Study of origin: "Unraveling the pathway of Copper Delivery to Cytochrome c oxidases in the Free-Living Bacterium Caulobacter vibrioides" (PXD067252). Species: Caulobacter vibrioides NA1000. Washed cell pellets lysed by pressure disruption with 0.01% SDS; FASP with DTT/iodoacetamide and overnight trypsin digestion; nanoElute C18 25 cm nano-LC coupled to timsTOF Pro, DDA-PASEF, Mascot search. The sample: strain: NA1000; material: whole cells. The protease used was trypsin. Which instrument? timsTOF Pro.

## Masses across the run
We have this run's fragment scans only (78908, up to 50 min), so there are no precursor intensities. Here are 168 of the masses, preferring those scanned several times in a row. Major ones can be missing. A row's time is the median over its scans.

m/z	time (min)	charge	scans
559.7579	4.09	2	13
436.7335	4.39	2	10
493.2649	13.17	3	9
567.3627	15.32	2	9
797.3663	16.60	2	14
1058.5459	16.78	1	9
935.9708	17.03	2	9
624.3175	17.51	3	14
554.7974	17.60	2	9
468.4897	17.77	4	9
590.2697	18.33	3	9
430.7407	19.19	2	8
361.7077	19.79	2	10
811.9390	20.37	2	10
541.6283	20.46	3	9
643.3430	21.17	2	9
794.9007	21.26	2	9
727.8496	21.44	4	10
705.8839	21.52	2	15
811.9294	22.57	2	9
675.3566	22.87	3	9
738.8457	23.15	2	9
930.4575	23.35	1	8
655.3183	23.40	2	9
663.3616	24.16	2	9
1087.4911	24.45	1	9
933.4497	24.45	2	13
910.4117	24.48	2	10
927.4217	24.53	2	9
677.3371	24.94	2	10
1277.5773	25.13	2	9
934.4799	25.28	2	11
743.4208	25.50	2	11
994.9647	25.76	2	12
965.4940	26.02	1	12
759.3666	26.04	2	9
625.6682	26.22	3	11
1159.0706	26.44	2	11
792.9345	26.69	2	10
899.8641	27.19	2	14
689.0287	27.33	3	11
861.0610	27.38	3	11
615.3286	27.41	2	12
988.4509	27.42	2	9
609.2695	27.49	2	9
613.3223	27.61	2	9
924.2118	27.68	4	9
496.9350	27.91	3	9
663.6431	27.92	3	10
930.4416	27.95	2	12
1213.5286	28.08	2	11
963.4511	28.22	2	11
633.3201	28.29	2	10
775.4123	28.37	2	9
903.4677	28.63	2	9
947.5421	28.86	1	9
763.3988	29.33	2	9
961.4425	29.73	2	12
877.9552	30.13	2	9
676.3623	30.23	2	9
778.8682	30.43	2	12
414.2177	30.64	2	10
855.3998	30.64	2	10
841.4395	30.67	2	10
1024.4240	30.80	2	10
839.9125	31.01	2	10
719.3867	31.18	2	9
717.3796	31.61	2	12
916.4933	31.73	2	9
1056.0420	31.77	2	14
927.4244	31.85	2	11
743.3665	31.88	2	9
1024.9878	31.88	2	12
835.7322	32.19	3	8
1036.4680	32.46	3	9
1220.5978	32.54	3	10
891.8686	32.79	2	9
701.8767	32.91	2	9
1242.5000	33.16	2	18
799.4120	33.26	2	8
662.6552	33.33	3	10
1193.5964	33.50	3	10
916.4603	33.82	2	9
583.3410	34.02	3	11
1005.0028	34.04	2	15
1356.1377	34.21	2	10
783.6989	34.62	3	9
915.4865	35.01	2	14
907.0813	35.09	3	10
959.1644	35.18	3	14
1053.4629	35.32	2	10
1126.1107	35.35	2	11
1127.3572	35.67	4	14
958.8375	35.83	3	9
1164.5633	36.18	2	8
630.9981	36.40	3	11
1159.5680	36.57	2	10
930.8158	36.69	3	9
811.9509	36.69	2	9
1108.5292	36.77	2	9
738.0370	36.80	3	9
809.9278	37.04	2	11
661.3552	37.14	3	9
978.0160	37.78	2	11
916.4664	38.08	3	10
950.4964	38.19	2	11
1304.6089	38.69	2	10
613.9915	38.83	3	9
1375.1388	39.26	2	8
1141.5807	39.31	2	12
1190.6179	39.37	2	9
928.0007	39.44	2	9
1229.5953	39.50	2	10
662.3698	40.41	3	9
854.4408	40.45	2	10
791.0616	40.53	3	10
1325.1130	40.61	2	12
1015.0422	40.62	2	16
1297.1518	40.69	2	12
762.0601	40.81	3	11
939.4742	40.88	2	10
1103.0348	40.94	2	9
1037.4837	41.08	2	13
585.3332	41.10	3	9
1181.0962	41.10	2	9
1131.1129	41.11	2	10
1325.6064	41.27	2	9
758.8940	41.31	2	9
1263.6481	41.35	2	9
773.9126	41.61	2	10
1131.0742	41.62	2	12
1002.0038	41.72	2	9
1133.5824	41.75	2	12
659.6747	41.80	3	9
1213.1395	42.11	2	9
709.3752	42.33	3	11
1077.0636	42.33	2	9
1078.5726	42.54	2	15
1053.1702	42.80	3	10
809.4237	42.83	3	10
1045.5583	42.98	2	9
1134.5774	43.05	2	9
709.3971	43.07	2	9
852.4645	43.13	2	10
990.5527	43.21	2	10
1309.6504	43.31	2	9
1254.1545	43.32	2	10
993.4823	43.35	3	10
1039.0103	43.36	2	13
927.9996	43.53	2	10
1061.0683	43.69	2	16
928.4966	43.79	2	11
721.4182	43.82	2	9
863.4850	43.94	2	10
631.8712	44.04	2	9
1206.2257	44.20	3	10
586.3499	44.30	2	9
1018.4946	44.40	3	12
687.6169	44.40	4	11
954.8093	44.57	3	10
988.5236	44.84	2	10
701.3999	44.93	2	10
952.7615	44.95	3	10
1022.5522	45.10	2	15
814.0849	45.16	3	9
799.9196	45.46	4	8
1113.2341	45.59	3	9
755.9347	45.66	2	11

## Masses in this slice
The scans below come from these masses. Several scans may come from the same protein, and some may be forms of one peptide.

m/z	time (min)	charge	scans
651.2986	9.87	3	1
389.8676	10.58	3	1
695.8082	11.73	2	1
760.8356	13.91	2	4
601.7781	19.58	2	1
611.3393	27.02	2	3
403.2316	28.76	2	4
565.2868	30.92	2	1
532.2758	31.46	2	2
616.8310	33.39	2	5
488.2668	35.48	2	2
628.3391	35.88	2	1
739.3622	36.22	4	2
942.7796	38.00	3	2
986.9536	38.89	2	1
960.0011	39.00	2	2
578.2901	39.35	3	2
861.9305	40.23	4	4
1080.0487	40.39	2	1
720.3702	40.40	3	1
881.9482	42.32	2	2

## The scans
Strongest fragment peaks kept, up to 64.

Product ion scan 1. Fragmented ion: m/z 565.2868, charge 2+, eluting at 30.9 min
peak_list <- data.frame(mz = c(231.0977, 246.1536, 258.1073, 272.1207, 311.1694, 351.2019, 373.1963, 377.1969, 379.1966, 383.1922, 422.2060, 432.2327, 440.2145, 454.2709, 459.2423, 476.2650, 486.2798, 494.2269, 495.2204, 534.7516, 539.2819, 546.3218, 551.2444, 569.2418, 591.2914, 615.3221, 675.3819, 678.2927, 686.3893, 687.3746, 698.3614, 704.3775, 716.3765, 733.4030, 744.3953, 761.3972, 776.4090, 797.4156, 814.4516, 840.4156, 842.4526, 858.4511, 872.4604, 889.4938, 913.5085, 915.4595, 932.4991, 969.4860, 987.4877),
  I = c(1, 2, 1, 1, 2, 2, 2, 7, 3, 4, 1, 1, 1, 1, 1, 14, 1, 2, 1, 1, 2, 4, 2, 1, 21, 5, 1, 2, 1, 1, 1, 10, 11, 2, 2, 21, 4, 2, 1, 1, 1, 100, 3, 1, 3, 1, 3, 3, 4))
Candidate peptides:
#1 AAEPGLDVMAR - confident
From: PaaI-family thioesterase (CCNA_03760, A0A0H3CE86)
Ions assigned: 858.4511: y8 | 761.3972: y7 | 591.2914: y5 | 476.2650: y4 | 704.3775: y6 | 377.1969: y3 | 383.1922: PGLD internal | 987.4877: y9 | 969.4860: y9-H2O | 246.1536: y2 | 539.2819: b6 | 272.1207: b3 | 459.2423: y4-NH3

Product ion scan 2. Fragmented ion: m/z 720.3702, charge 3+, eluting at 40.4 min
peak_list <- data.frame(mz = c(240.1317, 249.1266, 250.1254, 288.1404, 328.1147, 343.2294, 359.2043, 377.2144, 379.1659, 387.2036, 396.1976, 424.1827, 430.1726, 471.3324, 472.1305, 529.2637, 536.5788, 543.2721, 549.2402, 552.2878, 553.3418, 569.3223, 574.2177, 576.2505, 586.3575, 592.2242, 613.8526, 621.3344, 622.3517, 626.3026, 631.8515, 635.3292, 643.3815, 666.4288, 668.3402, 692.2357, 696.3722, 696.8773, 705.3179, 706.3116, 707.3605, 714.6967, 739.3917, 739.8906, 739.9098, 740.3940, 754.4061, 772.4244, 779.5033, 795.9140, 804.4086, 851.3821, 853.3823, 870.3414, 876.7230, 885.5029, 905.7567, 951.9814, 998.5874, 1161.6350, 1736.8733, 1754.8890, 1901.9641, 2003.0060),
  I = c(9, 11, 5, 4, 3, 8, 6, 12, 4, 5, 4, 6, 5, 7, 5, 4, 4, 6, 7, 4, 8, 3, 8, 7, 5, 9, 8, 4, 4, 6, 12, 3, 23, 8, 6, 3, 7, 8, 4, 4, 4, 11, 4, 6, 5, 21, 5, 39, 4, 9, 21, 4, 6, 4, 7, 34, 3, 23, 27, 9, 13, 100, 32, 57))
Candidate peptides:
#1 GVTFFESETYLIEGDKPVK - confident
From: Serine protease, peptidase family S9A (CCNA_03802, A0A0H3CD87)
Ions assigned: 1754.8890: y15 | 2003.0060: y17 | 772.4244: y7 | 885.5029: y8 | 1901.9641: y16 | 998.5874: y9 | 643.3815: y6 | 804.4086: y14++ | 1736.8733: y15-H2O | 631.8515: y11++ | 714.6967: p-NH3+++ | 240.1317: b3-H2O | 795.9140: y14-NH3++ | 1161.6350: y10 | 343.2294: y3 | 696.8773: y12++ isotope | 471.3324: y4 | 696.3722: y12++ | 668.3402: y17+++ | 739.8906: y13++ | 754.4061: y7-H2O | 586.3575: y5 | 387.2036: b4-H2O | 552.2878: b5 | 569.3223: y5-NH3

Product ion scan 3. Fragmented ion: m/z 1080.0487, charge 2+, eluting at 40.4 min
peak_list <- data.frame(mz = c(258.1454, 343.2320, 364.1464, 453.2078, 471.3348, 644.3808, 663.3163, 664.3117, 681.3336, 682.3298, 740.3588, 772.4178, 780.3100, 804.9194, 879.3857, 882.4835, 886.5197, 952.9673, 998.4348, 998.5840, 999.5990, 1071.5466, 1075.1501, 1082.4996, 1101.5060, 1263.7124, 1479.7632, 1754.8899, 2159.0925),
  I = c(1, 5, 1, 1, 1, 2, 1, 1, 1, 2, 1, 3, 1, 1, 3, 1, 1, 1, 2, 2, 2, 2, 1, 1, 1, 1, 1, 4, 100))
The same neutral mass as scan 2, at another charge and at about the same time. Shared peaks include that scan's y3, y4, y7, y9 and y15.
Candidate peptides:
#1 GVTFFESETYLIEGDKPVK - fairly confident
From: Serine protease, peptidase family S9A (CCNA_03802, A0A0H3CD87)
Ions assigned: 2159.0925: p | 343.2320: y3 | 1754.8899: y15 | 772.4178: y7 | 879.3857: b8-H2O | 1071.5466: p-NH3++ | 998.4348: b9 | 998.5840: y9 | 471.3348: y4 | 681.3336: b6 | 258.1454: b3 | 663.3163: b6-H2O

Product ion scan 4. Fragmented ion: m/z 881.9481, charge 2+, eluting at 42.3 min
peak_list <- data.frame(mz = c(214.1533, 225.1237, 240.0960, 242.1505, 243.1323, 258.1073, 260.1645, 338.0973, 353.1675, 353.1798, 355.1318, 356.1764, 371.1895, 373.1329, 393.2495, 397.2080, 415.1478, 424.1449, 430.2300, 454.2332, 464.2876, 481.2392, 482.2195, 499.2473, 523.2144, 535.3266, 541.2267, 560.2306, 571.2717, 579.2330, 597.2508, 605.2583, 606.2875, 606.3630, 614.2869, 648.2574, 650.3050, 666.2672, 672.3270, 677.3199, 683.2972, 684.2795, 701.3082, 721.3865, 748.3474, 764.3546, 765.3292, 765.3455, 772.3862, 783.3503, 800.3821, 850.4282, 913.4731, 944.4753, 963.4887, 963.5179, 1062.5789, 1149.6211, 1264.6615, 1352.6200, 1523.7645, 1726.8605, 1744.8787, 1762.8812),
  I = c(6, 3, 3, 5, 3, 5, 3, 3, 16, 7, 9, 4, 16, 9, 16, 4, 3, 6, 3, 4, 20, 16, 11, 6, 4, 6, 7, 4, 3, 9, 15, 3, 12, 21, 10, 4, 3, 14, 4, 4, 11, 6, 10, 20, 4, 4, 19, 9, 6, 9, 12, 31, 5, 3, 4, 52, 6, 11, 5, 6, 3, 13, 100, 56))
Candidate peptides:
#1 QIEQDSVLEDAAAFVK - confident
From: tRNA/rRNA methyltransferase (CCNA_01691, A0A0H3C8K3)
Ions assigned: 1762.8812: p | 963.5179: y9 | 850.4282: y8 | 606.3630: y6 | 464.2876: y4 | 721.3865: y7 | 393.2495: y3 | 371.1895: b3 | 481.2392: b4-H2O | 597.2508: b5-NH3 | 800.3821: b7 | 482.2195: b4-NH3 | 683.2972: b6-H2O | 1149.6211: y11 | 614.2869: b5 | 701.3082: b6 | 783.3503: b7-NH3 | 353.1798: b3-H2O | 772.3862: a7 | 684.2795: b6-NH3 | 535.3266: y5 | 499.2473: b4 | 214.1533: a2 | 1062.5789: y10 | 1352.6200: b13-H2O | 242.1505: b2 | 1264.6615: y12 | 913.4731: b8 | 258.1073: EQ internal | 225.1237: b2-NH3 | 243.1323: IE internal

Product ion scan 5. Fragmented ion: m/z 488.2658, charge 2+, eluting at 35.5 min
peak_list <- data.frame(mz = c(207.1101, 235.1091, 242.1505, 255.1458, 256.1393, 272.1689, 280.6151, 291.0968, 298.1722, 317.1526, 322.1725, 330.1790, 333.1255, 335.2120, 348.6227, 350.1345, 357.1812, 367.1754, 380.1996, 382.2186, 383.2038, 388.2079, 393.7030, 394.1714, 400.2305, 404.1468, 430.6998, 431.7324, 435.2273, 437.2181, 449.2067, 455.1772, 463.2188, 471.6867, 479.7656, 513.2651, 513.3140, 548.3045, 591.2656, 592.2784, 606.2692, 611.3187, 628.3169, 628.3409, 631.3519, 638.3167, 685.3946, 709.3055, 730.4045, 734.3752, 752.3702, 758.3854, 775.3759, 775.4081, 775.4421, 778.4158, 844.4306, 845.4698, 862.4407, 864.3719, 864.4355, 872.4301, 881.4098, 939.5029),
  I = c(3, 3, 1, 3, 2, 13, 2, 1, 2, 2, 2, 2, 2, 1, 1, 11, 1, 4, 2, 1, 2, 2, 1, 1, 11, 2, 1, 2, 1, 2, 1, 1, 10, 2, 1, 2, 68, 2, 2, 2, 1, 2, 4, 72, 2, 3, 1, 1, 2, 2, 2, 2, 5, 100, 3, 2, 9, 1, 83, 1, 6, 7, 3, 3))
Candidate peptides:
#1 LSFDLQPR - confident
From: Thiol:disulfide interchange protein tlpA (CCNA_02293, A0A0H3CAB2)
Ions assigned: 775.4081: y6 | 862.4407: y7 | 628.3409: y5 | 513.3140: y4 | 272.1689: y2 | 400.2305: y3 | 350.1345: SFD internal | 463.2188: b4 | 844.4306: y7-H2O | 235.1091: SF internal | 255.1458: y2-NH3 | 611.3187: y5-NH3 | 330.1790: b3-H2O | 383.2038: y3-NH3 | 758.3854: y6-NH3 | 388.2079: y6++ | 242.1505: LQ internal | 382.2186: y3-H2O

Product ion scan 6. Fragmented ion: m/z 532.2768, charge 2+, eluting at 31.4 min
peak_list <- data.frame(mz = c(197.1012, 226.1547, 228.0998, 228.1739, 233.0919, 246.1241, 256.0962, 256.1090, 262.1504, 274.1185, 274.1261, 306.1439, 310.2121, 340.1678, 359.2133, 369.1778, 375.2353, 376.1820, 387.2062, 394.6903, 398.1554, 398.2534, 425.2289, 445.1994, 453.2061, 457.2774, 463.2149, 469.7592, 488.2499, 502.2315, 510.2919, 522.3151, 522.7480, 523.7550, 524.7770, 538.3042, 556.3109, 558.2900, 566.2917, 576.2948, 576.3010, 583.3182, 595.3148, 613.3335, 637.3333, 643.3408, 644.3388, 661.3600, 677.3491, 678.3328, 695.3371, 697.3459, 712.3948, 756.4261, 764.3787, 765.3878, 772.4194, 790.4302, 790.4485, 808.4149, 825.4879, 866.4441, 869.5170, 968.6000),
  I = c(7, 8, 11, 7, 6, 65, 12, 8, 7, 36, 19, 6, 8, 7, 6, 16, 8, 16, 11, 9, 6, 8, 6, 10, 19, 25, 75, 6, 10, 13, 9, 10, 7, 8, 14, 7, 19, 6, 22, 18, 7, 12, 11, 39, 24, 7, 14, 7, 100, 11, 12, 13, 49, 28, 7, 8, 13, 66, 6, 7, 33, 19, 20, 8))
Candidate peptides:
#1 C[+57.0215]LITLSN[+0.9840]GGK - fairly confident
From: Serine protease, peptidase family S9A (CCNA_03802, A0A0H3CD87)
Ions assigned: 677.3491: y7 | 463.2149: y5 | 790.4302: y8 | 246.1241: a2 | 274.1185: b2 | 376.1820: y4 | 772.4194: y8-H2O | 583.3182: b5-H2O | 387.2062: b3 | 488.2499: b4 | 445.1994: y5-H2O | 256.1090: b2-H2O | 523.7550: p-NH3++ | 576.3010: y6 | 558.2900: y6-H2O | 359.2133: a3

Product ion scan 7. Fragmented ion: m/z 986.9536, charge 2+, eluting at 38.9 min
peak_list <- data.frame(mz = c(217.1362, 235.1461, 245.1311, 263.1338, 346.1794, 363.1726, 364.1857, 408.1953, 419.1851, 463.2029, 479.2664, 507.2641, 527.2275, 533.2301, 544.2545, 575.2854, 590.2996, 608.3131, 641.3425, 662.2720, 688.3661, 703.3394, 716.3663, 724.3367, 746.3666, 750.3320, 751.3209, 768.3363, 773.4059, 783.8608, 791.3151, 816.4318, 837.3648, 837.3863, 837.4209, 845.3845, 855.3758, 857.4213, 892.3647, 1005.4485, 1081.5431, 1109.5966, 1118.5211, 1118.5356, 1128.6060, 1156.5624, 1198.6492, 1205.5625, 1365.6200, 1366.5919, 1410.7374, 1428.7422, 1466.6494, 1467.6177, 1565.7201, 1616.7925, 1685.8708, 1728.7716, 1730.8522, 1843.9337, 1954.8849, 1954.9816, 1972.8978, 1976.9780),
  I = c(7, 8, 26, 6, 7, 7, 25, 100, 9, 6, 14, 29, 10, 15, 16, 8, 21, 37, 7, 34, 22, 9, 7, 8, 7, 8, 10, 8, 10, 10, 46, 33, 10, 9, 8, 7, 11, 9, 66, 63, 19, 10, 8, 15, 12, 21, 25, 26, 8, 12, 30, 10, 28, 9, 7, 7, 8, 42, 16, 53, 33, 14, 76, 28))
Candidate peptides:
#1 MIYVTC[+57.0215]SLLTEENEDR - confident
From: tRNA/rRNA methyltransferase (CCNA_01691, A0A0H3C8K3)
Ions assigned: 408.1953: b3 | 1972.8978: p | 892.3647: y7 | 1005.4485: y8 | 791.3151: y6 | 1728.7716: y14 | 608.3131: b5 | 662.2720: y5 | 507.2641: b4 | 1466.6494: y12 | 245.1311: b2 | 1205.5625: y10 | 364.1857: YVT internal | 590.2996: b5-H2O | 1081.5431: b9 | 533.2301: y4 | 1118.5356: y9 | 479.2664: a4 | 855.3758: b7 | 837.3648: b7-H2O | 419.1851: y3 | 768.3363: b6 | 750.3320: b6-H2O | 217.1362: a2 | 1565.7201: y13

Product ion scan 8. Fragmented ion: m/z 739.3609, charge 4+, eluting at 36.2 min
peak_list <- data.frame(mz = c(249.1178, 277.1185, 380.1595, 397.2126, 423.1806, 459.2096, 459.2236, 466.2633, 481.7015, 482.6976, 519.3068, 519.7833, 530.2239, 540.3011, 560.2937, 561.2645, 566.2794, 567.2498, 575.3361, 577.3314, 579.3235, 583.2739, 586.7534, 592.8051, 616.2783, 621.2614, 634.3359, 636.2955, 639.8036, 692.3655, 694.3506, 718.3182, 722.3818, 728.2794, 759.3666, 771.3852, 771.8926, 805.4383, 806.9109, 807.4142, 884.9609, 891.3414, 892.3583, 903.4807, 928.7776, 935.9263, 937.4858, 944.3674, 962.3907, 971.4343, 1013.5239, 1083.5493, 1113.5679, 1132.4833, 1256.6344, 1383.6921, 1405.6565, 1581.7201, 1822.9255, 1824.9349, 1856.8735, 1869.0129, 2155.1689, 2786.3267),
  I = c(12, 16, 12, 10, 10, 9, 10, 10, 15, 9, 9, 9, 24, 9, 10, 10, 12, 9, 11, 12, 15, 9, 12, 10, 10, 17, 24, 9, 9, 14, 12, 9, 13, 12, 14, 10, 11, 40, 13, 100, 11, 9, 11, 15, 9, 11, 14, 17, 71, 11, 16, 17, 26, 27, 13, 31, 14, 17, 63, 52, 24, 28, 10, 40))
Candidate peptides:
#1 AVAYDRDPEDPIATGQATFMLDSSAGKK - fairly confident
From: PaaI-family thioesterase (CCNA_03760, A0A0H3CE86)
Ions assigned: 1822.9255: y18 | 805.4383: y8 | 1383.6921: y13 | 1132.4833: b10 | 1083.5493: y10 | 692.3655: y7 | 806.9109: y16++ | 577.3314: y6 | 771.8926: y15++ isotope | 560.2937: y6-NH3 | 771.3852: y15++ | 592.8051: y11++ | 928.7776: y26+++

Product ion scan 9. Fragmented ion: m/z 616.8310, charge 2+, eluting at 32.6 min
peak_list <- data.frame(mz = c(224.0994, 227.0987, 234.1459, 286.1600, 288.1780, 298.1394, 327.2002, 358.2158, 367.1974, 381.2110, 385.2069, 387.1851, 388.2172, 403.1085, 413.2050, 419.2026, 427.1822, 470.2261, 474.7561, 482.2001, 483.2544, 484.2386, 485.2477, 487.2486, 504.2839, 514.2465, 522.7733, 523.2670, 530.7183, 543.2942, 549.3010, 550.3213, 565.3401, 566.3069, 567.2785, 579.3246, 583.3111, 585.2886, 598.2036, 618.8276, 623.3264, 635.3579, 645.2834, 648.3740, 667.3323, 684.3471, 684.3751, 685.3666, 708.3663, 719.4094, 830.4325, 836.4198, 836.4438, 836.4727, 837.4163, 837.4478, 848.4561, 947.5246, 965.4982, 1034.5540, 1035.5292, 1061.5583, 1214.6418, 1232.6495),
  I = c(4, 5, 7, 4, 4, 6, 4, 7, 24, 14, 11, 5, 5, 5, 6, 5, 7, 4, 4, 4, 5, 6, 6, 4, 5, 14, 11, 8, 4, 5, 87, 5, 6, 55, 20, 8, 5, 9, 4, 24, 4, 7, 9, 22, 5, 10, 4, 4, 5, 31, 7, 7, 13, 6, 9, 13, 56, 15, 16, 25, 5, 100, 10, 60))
Candidate peptides:
#1 TPSVEAVPAFSK - confident
From: tRNA/rRNA methyltransferase (CCNA_01691, A0A0H3C8K3)
Ions assigned: 549.3010: y5 | 1232.6495: p | 848.4561: y8 | 566.3069: y11++ | 719.4094: y7 | 1034.5540: y10 | 367.1974: b4-H2O | 648.3740: y6 | 567.2785: b6-H2O | 947.5246: y9 | 381.2110: y3 | 514.2465: b5 | 385.2069: b4 | 684.3471: b7 | 585.2886: b6 | 234.1459: y2 | 830.4325: y8-H2O | 413.2050: PSVE internal | 484.2386: PSVEA internal | 583.3111: PSVEAV internal | 387.1851: SVEA internal

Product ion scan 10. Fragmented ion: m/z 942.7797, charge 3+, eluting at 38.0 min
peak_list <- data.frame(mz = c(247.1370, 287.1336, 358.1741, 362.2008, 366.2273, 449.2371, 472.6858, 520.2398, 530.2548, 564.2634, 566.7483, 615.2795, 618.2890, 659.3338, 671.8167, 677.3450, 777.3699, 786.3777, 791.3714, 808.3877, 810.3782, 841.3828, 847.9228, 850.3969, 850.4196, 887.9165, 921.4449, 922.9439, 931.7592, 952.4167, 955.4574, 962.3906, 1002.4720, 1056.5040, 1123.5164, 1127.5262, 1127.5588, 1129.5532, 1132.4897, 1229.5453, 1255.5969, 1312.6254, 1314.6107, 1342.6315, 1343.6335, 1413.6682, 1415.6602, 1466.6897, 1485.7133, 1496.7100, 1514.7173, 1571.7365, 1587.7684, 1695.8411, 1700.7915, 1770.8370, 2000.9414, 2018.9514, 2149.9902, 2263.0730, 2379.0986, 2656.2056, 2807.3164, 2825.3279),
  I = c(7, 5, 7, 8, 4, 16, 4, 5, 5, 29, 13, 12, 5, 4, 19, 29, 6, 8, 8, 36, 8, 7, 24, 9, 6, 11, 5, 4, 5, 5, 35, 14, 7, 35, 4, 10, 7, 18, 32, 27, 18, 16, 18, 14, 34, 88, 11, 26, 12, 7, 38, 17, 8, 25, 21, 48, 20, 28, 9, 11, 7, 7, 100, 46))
Against scan 8, this peptide measures about 128.10 Da lighter. Recurring here: that scan's b10. Shifted by that mass: that scan's y6 to 449.2371 (y5 here), y7 to 564.2634 (y6 here), y8 to 677.3450 (y7 here), y10 to 955.4574 (y9 here), y13 to 1255.5969 (y12 here).
Candidate peptides:
#1 AVAYDRDPEDPIATGQATFMLDSSAGK - confident
From: PaaI-family thioesterase (CCNA_03760, A0A0H3CE86)
Ions assigned: 1413.6682: b13 | 1770.8370: b17 | 1514.7173: b14 | 808.3877: y8 | 1056.5040: y10 | 955.4574: y9 | 1132.4897: b10 | 564.2634: y6 | 677.3450: y7 | 2018.9514: b19 | 1229.5453: b11 | 1466.6897: y15-H2O | 847.9228: y17++ | 2000.9414: b19-H2O | 671.8167: b12++ | 1255.5969: y12 | 1571.7365: b15 | 449.2371: y5 | 1312.6254: y13 | 1342.6315: b12 | 566.7483: b10++ | 615.2795: b11++ | 2263.0730: b21 | 1127.5262: y11 | 850.3969: b16++ | 2149.9902: b20 | 791.3714: b7 | 786.3777: b15++ | 362.2008: y4 | 2656.2056: y25 | 358.1741: ATGQ internal | 841.3828: b16-H2O++ | 1496.7100: b14-H2O | 777.3699: b15-H2O++ | 520.2398: b5 | 287.1336: TGQ internal | 659.3338: y7-H2O | 1123.5164: b21-NH3++

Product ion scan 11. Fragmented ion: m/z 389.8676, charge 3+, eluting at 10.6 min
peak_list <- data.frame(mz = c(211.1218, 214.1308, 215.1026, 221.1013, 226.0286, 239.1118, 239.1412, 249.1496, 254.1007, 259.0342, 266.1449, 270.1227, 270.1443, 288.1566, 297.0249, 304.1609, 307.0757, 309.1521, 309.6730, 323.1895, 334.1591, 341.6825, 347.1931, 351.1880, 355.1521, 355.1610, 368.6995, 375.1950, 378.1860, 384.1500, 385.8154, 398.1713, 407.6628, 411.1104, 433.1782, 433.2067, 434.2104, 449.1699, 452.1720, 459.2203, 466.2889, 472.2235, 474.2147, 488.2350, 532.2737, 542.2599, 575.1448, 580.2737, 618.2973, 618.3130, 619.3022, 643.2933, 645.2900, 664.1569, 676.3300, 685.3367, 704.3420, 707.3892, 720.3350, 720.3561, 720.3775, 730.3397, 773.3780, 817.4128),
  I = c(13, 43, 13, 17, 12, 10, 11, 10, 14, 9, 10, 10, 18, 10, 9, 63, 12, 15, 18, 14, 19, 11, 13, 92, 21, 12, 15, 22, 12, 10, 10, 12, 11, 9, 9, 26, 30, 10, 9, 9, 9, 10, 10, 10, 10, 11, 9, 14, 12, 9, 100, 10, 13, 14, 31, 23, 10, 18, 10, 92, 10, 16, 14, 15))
Candidate peptides:
#1 GRHPTSVEER - confident
From: Ferritin-like domain protein (CCNA_01806, A0A0H3CAC8)
Ions assigned: 619.3022: y5 | 351.1880: b3 | 720.3561: y6 | 304.1609: y2 | 214.1308: b2 | 433.2067: y3 | 334.1591: b3-NH3 | 270.1443: TSV-H2O internal | 817.4128: y7 | 323.1895: a3 | 488.2350: b9-H2O++ | 532.2737: y4 | 643.2933: PTSVEE internal | 266.1449: b5-H2O++ | 288.1566: TSV internal | 618.3130: b6-H2O

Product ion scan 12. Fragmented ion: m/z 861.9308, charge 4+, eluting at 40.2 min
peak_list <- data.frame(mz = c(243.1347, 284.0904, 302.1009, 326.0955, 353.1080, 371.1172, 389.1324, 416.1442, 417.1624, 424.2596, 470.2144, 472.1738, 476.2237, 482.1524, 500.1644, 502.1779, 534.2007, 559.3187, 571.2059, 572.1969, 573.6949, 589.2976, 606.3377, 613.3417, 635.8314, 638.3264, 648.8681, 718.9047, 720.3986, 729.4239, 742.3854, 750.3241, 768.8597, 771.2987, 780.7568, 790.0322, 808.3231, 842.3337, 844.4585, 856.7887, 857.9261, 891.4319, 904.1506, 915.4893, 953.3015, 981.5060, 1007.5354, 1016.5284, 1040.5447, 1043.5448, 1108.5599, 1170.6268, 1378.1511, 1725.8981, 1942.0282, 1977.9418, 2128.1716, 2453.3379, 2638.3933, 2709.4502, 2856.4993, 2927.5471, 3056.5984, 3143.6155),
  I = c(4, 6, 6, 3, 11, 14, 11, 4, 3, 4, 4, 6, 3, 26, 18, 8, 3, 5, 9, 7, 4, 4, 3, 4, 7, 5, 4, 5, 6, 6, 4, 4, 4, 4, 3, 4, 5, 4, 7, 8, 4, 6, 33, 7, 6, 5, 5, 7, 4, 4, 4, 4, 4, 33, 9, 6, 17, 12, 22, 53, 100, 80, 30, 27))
Candidate peptides:
#1 EGDSEAFAADLPDRPISPHPNLVTADGLAAIER - fairly confident
From: Transcription elongation factor GreB (greB, A0A0H3C8P2)
Ions assigned: 2856.4993: y27 | 2927.5471: y28 | 2709.4502: y26 | 3056.5984: y29 | 3143.6155: y30 | 2638.3933: y25 | 500.1644: b5-H2O | 371.1172: b4-H2O | 389.1324: b4 | 571.2059: b6-H2O | 915.4893: y9 | 844.4585: y8 | 1016.5284: y10 | 302.1009: b3 | 284.0904: b3-H2O | 729.4239: y7 | 720.3986: y14++ | 559.3187: y5 | 424.2596: PNLV internal | 243.1347: IE internal | 1378.1511: b27-H2O++ | 606.3377: y12-NH3++

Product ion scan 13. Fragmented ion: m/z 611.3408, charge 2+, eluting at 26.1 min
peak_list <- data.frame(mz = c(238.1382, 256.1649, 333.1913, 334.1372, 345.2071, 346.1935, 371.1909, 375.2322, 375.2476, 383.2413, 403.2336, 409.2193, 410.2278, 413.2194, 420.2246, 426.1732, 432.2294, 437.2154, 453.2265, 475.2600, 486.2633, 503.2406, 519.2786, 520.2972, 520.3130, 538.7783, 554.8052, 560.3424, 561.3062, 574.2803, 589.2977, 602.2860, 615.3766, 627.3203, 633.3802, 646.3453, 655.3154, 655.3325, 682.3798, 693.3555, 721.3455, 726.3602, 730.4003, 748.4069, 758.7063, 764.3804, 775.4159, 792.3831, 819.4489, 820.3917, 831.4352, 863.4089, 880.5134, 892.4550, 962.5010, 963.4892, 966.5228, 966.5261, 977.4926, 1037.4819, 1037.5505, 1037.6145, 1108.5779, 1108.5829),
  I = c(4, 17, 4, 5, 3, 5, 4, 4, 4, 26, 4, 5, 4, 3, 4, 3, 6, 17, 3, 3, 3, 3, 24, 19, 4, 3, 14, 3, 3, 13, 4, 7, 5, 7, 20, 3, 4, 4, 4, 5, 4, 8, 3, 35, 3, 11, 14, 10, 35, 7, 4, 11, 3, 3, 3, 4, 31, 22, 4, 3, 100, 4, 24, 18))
Candidate peptides:
#1 IAAFADLHHVK - confident
From: D-mannonate dehydratase CC0532 (CC_0532, Q9AAR4)
Ions assigned: 1037.5505: y9 | 748.4069: y6 | 819.4489: y7 | 966.5228: y8 | 383.2413: y3 | 519.2786: y9++ | 633.3802: y5 | 520.2972: y4 | 1108.5829: y10 | 437.2154: ADLH internal | 256.1649: b3 | 554.8052: y10++ | 334.1372: FAD internal | 420.2246: b8++ | 589.2977: b6 | 403.2336: b4 | 410.2278: y7++ | 730.4003: y6-H2O | 561.3062: a6

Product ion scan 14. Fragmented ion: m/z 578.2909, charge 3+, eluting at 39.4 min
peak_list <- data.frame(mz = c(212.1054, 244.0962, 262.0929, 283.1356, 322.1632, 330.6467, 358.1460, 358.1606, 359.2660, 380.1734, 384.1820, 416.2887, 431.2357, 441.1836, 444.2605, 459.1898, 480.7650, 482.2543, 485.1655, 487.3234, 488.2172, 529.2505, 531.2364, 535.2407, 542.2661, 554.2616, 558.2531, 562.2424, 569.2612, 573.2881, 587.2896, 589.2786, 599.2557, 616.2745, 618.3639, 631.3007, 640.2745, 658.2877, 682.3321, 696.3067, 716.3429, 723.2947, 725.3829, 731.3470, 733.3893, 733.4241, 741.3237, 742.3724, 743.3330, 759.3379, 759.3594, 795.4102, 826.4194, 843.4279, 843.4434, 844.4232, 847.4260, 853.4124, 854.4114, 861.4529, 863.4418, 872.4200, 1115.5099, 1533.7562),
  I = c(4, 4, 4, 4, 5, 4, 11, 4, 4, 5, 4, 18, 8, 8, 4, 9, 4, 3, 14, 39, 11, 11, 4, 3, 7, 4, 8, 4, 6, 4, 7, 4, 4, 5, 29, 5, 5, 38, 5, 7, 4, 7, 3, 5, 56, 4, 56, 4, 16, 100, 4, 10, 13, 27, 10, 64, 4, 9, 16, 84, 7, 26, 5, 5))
Candidate peptides:
#1 DGKPMETIQDMAGLVK - confident
From: NADH-quinone oxidoreductase subunit N (nuoN, A0A0H3CAW8)
Ions assigned: 759.3379: b7 | 861.4529: y8 | 844.4232: y8-NH3 | 733.3893: y7 | 741.3237: b7-H2O | 487.3234: y5 | 658.2877: b6 | 618.3639: y6 | 872.4200: b8 | 416.2887: y4 | 854.4114: b8-H2O | 529.2505: b5 | 358.1460: PME internal | 488.2172: IQDM internal | 843.4434: y8-H2O | 459.1898: PMET internal | 558.2531: b10++ | 431.2357: y8++ | 1115.5099: b10 | 380.1734: b7++ | 640.2745: b6-H2O | 283.1356: b3-H2O | 359.2660: y3

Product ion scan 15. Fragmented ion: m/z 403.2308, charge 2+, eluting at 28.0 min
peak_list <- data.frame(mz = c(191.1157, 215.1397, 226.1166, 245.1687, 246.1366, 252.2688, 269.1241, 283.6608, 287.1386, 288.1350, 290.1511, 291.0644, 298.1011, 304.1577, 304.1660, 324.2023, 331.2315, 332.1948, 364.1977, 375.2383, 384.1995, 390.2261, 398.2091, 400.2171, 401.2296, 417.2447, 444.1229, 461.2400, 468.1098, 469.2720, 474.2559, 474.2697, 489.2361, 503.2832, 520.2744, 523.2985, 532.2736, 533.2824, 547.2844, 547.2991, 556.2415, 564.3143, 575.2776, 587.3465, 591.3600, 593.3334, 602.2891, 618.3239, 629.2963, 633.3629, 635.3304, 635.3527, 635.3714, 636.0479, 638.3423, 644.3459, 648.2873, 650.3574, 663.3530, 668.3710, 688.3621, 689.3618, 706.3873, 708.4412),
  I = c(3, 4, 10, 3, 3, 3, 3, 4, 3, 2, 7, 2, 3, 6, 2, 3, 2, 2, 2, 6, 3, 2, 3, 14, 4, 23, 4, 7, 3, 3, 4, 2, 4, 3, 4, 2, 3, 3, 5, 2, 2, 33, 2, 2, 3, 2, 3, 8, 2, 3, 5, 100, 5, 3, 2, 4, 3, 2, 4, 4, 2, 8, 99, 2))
Candidate peptides:
#1 VAAFLER - confident
From: tRNA/rRNA methyltransferase (CCNA_01691, A0A0H3C8K3)
Ions assigned: 635.3527: y5 | 706.3873: y6 | 564.3143: y4 | 417.2447: y3 | 400.2171: y3-NH3 | 618.3239: y5-NH3 | 689.3618: y6-NH3 | 290.1511: AAF internal | 461.2400: AFLE internal | 304.1577: y2 | 547.2844: y4-NH3 | 287.1386: y2-NH3 | 332.1948: AFL internal

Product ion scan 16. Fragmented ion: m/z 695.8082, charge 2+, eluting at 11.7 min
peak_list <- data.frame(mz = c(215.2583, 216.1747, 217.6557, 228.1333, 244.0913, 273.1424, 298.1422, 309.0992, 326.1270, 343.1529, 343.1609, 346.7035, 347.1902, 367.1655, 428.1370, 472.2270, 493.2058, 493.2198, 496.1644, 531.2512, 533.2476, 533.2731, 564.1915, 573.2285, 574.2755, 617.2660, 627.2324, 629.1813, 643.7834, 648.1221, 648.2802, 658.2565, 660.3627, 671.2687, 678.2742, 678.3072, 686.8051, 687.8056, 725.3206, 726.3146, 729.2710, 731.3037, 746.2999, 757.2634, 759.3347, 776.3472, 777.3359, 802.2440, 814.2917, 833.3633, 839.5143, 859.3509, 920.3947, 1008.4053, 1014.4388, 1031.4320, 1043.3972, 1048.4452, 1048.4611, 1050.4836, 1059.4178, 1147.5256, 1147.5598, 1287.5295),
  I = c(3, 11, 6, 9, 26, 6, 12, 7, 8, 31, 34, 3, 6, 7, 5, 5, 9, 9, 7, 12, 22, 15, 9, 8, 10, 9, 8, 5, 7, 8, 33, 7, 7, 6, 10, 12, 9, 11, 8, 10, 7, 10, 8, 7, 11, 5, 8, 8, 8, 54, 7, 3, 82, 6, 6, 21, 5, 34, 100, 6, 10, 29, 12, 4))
Candidate peptides:
#1 NEVQSGQN[+0.9840]GEEAK - confident
From: Thiol:disulfide interchange protein tlpA (CCNA_02293, A0A0H3CAB2)
Ions assigned: 1048.4611: y10 | 920.3947: y9 | 833.3633: y8 | 343.1609: b3 | 648.2802: y6 | 1147.5256: y11 | 244.0913: b2 | 533.2476: y5 | 1031.4320: y10-NH3 | 574.2755: y11++ | 726.3146: b7-NH3 | 228.1333: VQ internal | 686.8051: p-H2O++ | 725.3206: b7-H2O | 347.1902: y3 | 776.3472: y7

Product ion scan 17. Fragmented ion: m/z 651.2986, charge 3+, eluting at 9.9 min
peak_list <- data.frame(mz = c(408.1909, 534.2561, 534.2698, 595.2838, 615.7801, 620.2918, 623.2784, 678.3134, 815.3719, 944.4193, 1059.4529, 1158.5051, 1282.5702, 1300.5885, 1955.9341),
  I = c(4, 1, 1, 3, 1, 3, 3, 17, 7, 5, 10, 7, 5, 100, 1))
Candidate peptides: unassigned

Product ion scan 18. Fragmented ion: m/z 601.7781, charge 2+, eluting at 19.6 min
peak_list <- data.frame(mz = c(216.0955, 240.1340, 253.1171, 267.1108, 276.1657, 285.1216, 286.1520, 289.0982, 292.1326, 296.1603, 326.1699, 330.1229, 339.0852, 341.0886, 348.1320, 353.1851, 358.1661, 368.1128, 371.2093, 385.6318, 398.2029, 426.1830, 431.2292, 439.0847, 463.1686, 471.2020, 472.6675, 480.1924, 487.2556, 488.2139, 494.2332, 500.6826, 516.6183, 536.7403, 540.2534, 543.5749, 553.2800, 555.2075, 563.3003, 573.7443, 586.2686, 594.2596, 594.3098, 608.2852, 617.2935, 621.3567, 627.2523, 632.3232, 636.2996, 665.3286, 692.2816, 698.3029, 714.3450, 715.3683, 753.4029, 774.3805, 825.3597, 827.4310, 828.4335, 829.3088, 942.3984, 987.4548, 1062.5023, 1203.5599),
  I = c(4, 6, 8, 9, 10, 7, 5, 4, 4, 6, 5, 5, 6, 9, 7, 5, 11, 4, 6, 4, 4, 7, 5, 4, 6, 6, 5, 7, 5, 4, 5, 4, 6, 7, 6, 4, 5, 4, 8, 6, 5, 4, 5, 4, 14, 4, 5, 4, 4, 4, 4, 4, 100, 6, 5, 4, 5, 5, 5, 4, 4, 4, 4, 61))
Candidate peptides:
#1 GASC[+57.0215]LPPEDTR - confident
From: Serine protease, peptidase family S9A (CCNA_03802, A0A0H3CD87)
Ions assigned: 714.3450: y6 | 617.2935: y5 | 276.1657: y2 | 471.2020: b5-H2O | 586.2686: b6 | 494.2332: y8++ | 828.4335: y7 isotope | 827.4310: y7 | 987.4548: y8 | 216.0955: b3

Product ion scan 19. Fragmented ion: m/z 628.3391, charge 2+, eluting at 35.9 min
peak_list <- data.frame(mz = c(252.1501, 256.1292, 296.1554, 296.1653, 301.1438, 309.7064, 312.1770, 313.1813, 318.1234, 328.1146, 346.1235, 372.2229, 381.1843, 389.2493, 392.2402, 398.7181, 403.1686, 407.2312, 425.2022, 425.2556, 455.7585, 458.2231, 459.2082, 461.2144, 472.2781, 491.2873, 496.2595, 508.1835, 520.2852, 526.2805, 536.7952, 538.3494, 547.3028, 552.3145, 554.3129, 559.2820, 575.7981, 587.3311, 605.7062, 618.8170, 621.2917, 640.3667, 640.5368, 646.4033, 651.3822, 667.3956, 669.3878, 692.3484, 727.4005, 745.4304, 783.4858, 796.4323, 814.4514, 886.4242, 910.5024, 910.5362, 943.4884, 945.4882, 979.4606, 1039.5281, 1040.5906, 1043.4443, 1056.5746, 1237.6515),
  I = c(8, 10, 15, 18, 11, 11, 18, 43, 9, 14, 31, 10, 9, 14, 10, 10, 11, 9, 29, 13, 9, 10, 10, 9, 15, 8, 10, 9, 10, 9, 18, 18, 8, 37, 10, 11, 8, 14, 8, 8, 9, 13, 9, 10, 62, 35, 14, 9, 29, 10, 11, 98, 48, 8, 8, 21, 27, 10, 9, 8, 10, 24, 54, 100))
Candidate peptides:
#1 QALEYVYLTR - confident
From: Serine protease, peptidase family S9A (CCNA_03802, A0A0H3CD87)
Ions assigned: 796.4323: y6-H2O | 651.3822: y5 | 1056.5746: y8 | 814.4514: y6 | 552.3145: y4 | 425.2022: b4-NH3 | 943.4884: y7 | 296.1653: b3-NH3 | 389.2493: y3 | 398.7181: y6-H2O++ | 372.2229: y3-NH3

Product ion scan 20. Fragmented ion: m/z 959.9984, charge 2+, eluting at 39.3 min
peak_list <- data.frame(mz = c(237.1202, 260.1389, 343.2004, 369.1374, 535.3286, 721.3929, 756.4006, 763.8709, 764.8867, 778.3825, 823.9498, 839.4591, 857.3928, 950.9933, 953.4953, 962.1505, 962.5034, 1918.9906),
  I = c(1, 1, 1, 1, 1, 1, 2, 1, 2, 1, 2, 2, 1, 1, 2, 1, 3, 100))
Candidate peptides:
#1 RQIEQDSVLEDAAAFVK - tentative
From: tRNA/rRNA methyltransferase (CCNA_01691, A0A0H3C8K3), if the peptide is right
Ions assigned: 1918.9906: p | 950.9933: p-H2O++ | 721.3929: y7 | 535.3286: y5 | 763.8709: b14++

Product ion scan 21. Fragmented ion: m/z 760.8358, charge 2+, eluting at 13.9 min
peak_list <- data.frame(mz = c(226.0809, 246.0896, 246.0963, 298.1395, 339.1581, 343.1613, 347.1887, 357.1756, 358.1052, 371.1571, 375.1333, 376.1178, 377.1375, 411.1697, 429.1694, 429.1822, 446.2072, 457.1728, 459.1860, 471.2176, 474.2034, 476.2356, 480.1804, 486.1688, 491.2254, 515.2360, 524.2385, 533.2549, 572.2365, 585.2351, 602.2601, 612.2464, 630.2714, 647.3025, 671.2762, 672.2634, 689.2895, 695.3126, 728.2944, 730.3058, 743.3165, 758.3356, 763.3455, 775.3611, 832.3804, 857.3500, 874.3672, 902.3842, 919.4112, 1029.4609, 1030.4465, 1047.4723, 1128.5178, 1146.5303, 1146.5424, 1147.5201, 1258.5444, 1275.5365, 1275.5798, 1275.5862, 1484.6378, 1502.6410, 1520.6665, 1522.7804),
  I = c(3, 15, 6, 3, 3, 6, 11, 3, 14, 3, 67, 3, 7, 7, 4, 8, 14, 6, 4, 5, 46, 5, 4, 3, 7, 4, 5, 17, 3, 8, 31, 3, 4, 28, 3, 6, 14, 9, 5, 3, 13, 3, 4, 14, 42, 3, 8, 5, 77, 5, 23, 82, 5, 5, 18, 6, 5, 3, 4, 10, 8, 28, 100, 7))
Candidate peptides:
#1 MNEVQSGQNGEEAK - confident
From: Thiol:disulfide interchange protein tlpA (CCNA_02293, A0A0H3CAB2)
Ions assigned: 1520.6665: p | 1047.4723: y10 | 919.4112: y9 | 375.1333: b3 | 474.2034: b4 | 832.3804: y8 | 602.2601: b5 | 647.3025: y6 | 1030.4465: y10-NH3 | 1146.5424: y11 | 533.2549: y5 | 246.0896: b2 | 775.3611: y7 | 358.1052: b3-NH3 | 446.2072: a4 | 689.2895: b6 | 347.1887: y3 | 695.3126: y13++ | 585.2351: b5-NH3 | 874.3672: b8 | 457.1728: b4-NH3 | 343.1613: NEV internal | 672.2634: b6-NH3 | 1029.4609: y10-H2O | 476.2356: y4 | 1258.5444: y12-NH3 | 728.2944: b7-H2O | 902.3842: y9-NH3 | 524.2385: y10++ | 1128.5178: y11-H2O | 471.2176: NEVQ internal | 1275.5798: y12 | 515.2360: y5-H2O | 630.2714: y6-NH3 | 429.1694: QNGE internal | 857.3500: b8-NH3 | 357.1756: EVQ internal | 758.3356: y7-NH3 | 671.2762: b6-H2O

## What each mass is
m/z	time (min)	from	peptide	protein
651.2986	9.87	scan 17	no label	-
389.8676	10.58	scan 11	GRHPTSVEER	Ferritin-like domain protein (A0A0H3CAC8)
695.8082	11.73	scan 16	NEVQSGQN[+0.9840]GEEAK	Thiol:disulfide interchange protein tlpA (A0A0H3CAB2)
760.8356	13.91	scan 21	MNEVQSGQNGEEAK	Thiol:disulfide interchange protein tlpA (A0A0H3CAB2)
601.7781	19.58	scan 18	GASC[+57.0215]LPPEDTR	Serine protease, peptidase family S9A (A0A0H3CD87)
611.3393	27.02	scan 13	IAAFADLHHVK	CC_0532
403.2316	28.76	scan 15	VAAFLER	tRNA/rRNA methyltransferase (A0A0H3C8K3)
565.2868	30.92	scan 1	AAEPGLDVMAR	PaaI-family thioesterase (A0A0H3CE86)
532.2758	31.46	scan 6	C[+57.0215]LITLSN[+0.9840]GGK	Serine protease, peptidase family S9A (A0A0H3CD87)
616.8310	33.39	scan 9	TPSVEAVPAFSK	tRNA/rRNA methyltransferase (A0A0H3C8K3)
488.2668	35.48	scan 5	LSFDLQPR	Thiol:disulfide interchange protein tlpA (A0A0H3CAB2)
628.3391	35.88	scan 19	QALEYVYLTR	Serine protease, peptidase family S9A (A0A0H3CD87)
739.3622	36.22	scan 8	AVAYDRDPEDPIATGQATFMLDSSAGKK	PaaI-family thioesterase (A0A0H3CE86)
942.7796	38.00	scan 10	AVAYDRDPEDPIATGQATFMLDSSAGK	PaaI-family thioesterase (A0A0H3CE86)
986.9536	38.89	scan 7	MIYVTC[+57.0215]SLLTEENEDR	tRNA/rRNA methyltransferase (A0A0H3C8K3)
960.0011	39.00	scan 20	RQIEQDSVLEDAAAFVK (uncertain)	tRNA/rRNA methyltransferase (A0A0H3C8K3), if the peptide is right
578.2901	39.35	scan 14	DGKPMETIQDMAGLVK	nuoN
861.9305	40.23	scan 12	EGDSEAFAADLPDRPISPHPNLVTADGLAAIER	greB
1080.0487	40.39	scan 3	GVTFFESETYLIEGDKPVK	Serine protease, peptidase family S9A (A0A0H3CD87)
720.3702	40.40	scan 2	GVTFFESETYLIEGDKPVK	Serine protease, peptidase family S9A (A0A0H3CD87)
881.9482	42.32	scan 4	QIEQDSVLEDAAAFVK	tRNA/rRNA methyltransferase (A0A0H3C8K3)

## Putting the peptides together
- Scans 1, 8 and 10: 3 peptides of PaaI-family thioesterase (CCNA_03760, A0A0H3CE86). These scans cover residues 94-104 and 119-146 of its 166 residues.
- Scans 2, 3, 6, 18 and 19: 4 peptides of Serine protease, peptidase family S9A (CCNA_03802, A0A0H3CD87). These scans cover residues 159-179, 281-299 and 705-714 of its 718 residues.
- Scans 4, 7, 9 and 15: 4 peptides of tRNA/rRNA methyltransferase (CCNA_01691, A0A0H3C8K3). These scans cover residues 199-210, 336-351 and 356-378 of its 425 residues. Scan 20 may belong here too.
- Scans 5, 16 and 21: 3 peptides of Thiol:disulfide interchange protein tlpA (CCNA_02293, A0A0H3CAB2). These scans cover residues 1-14 and 161-168 of its 210 residues.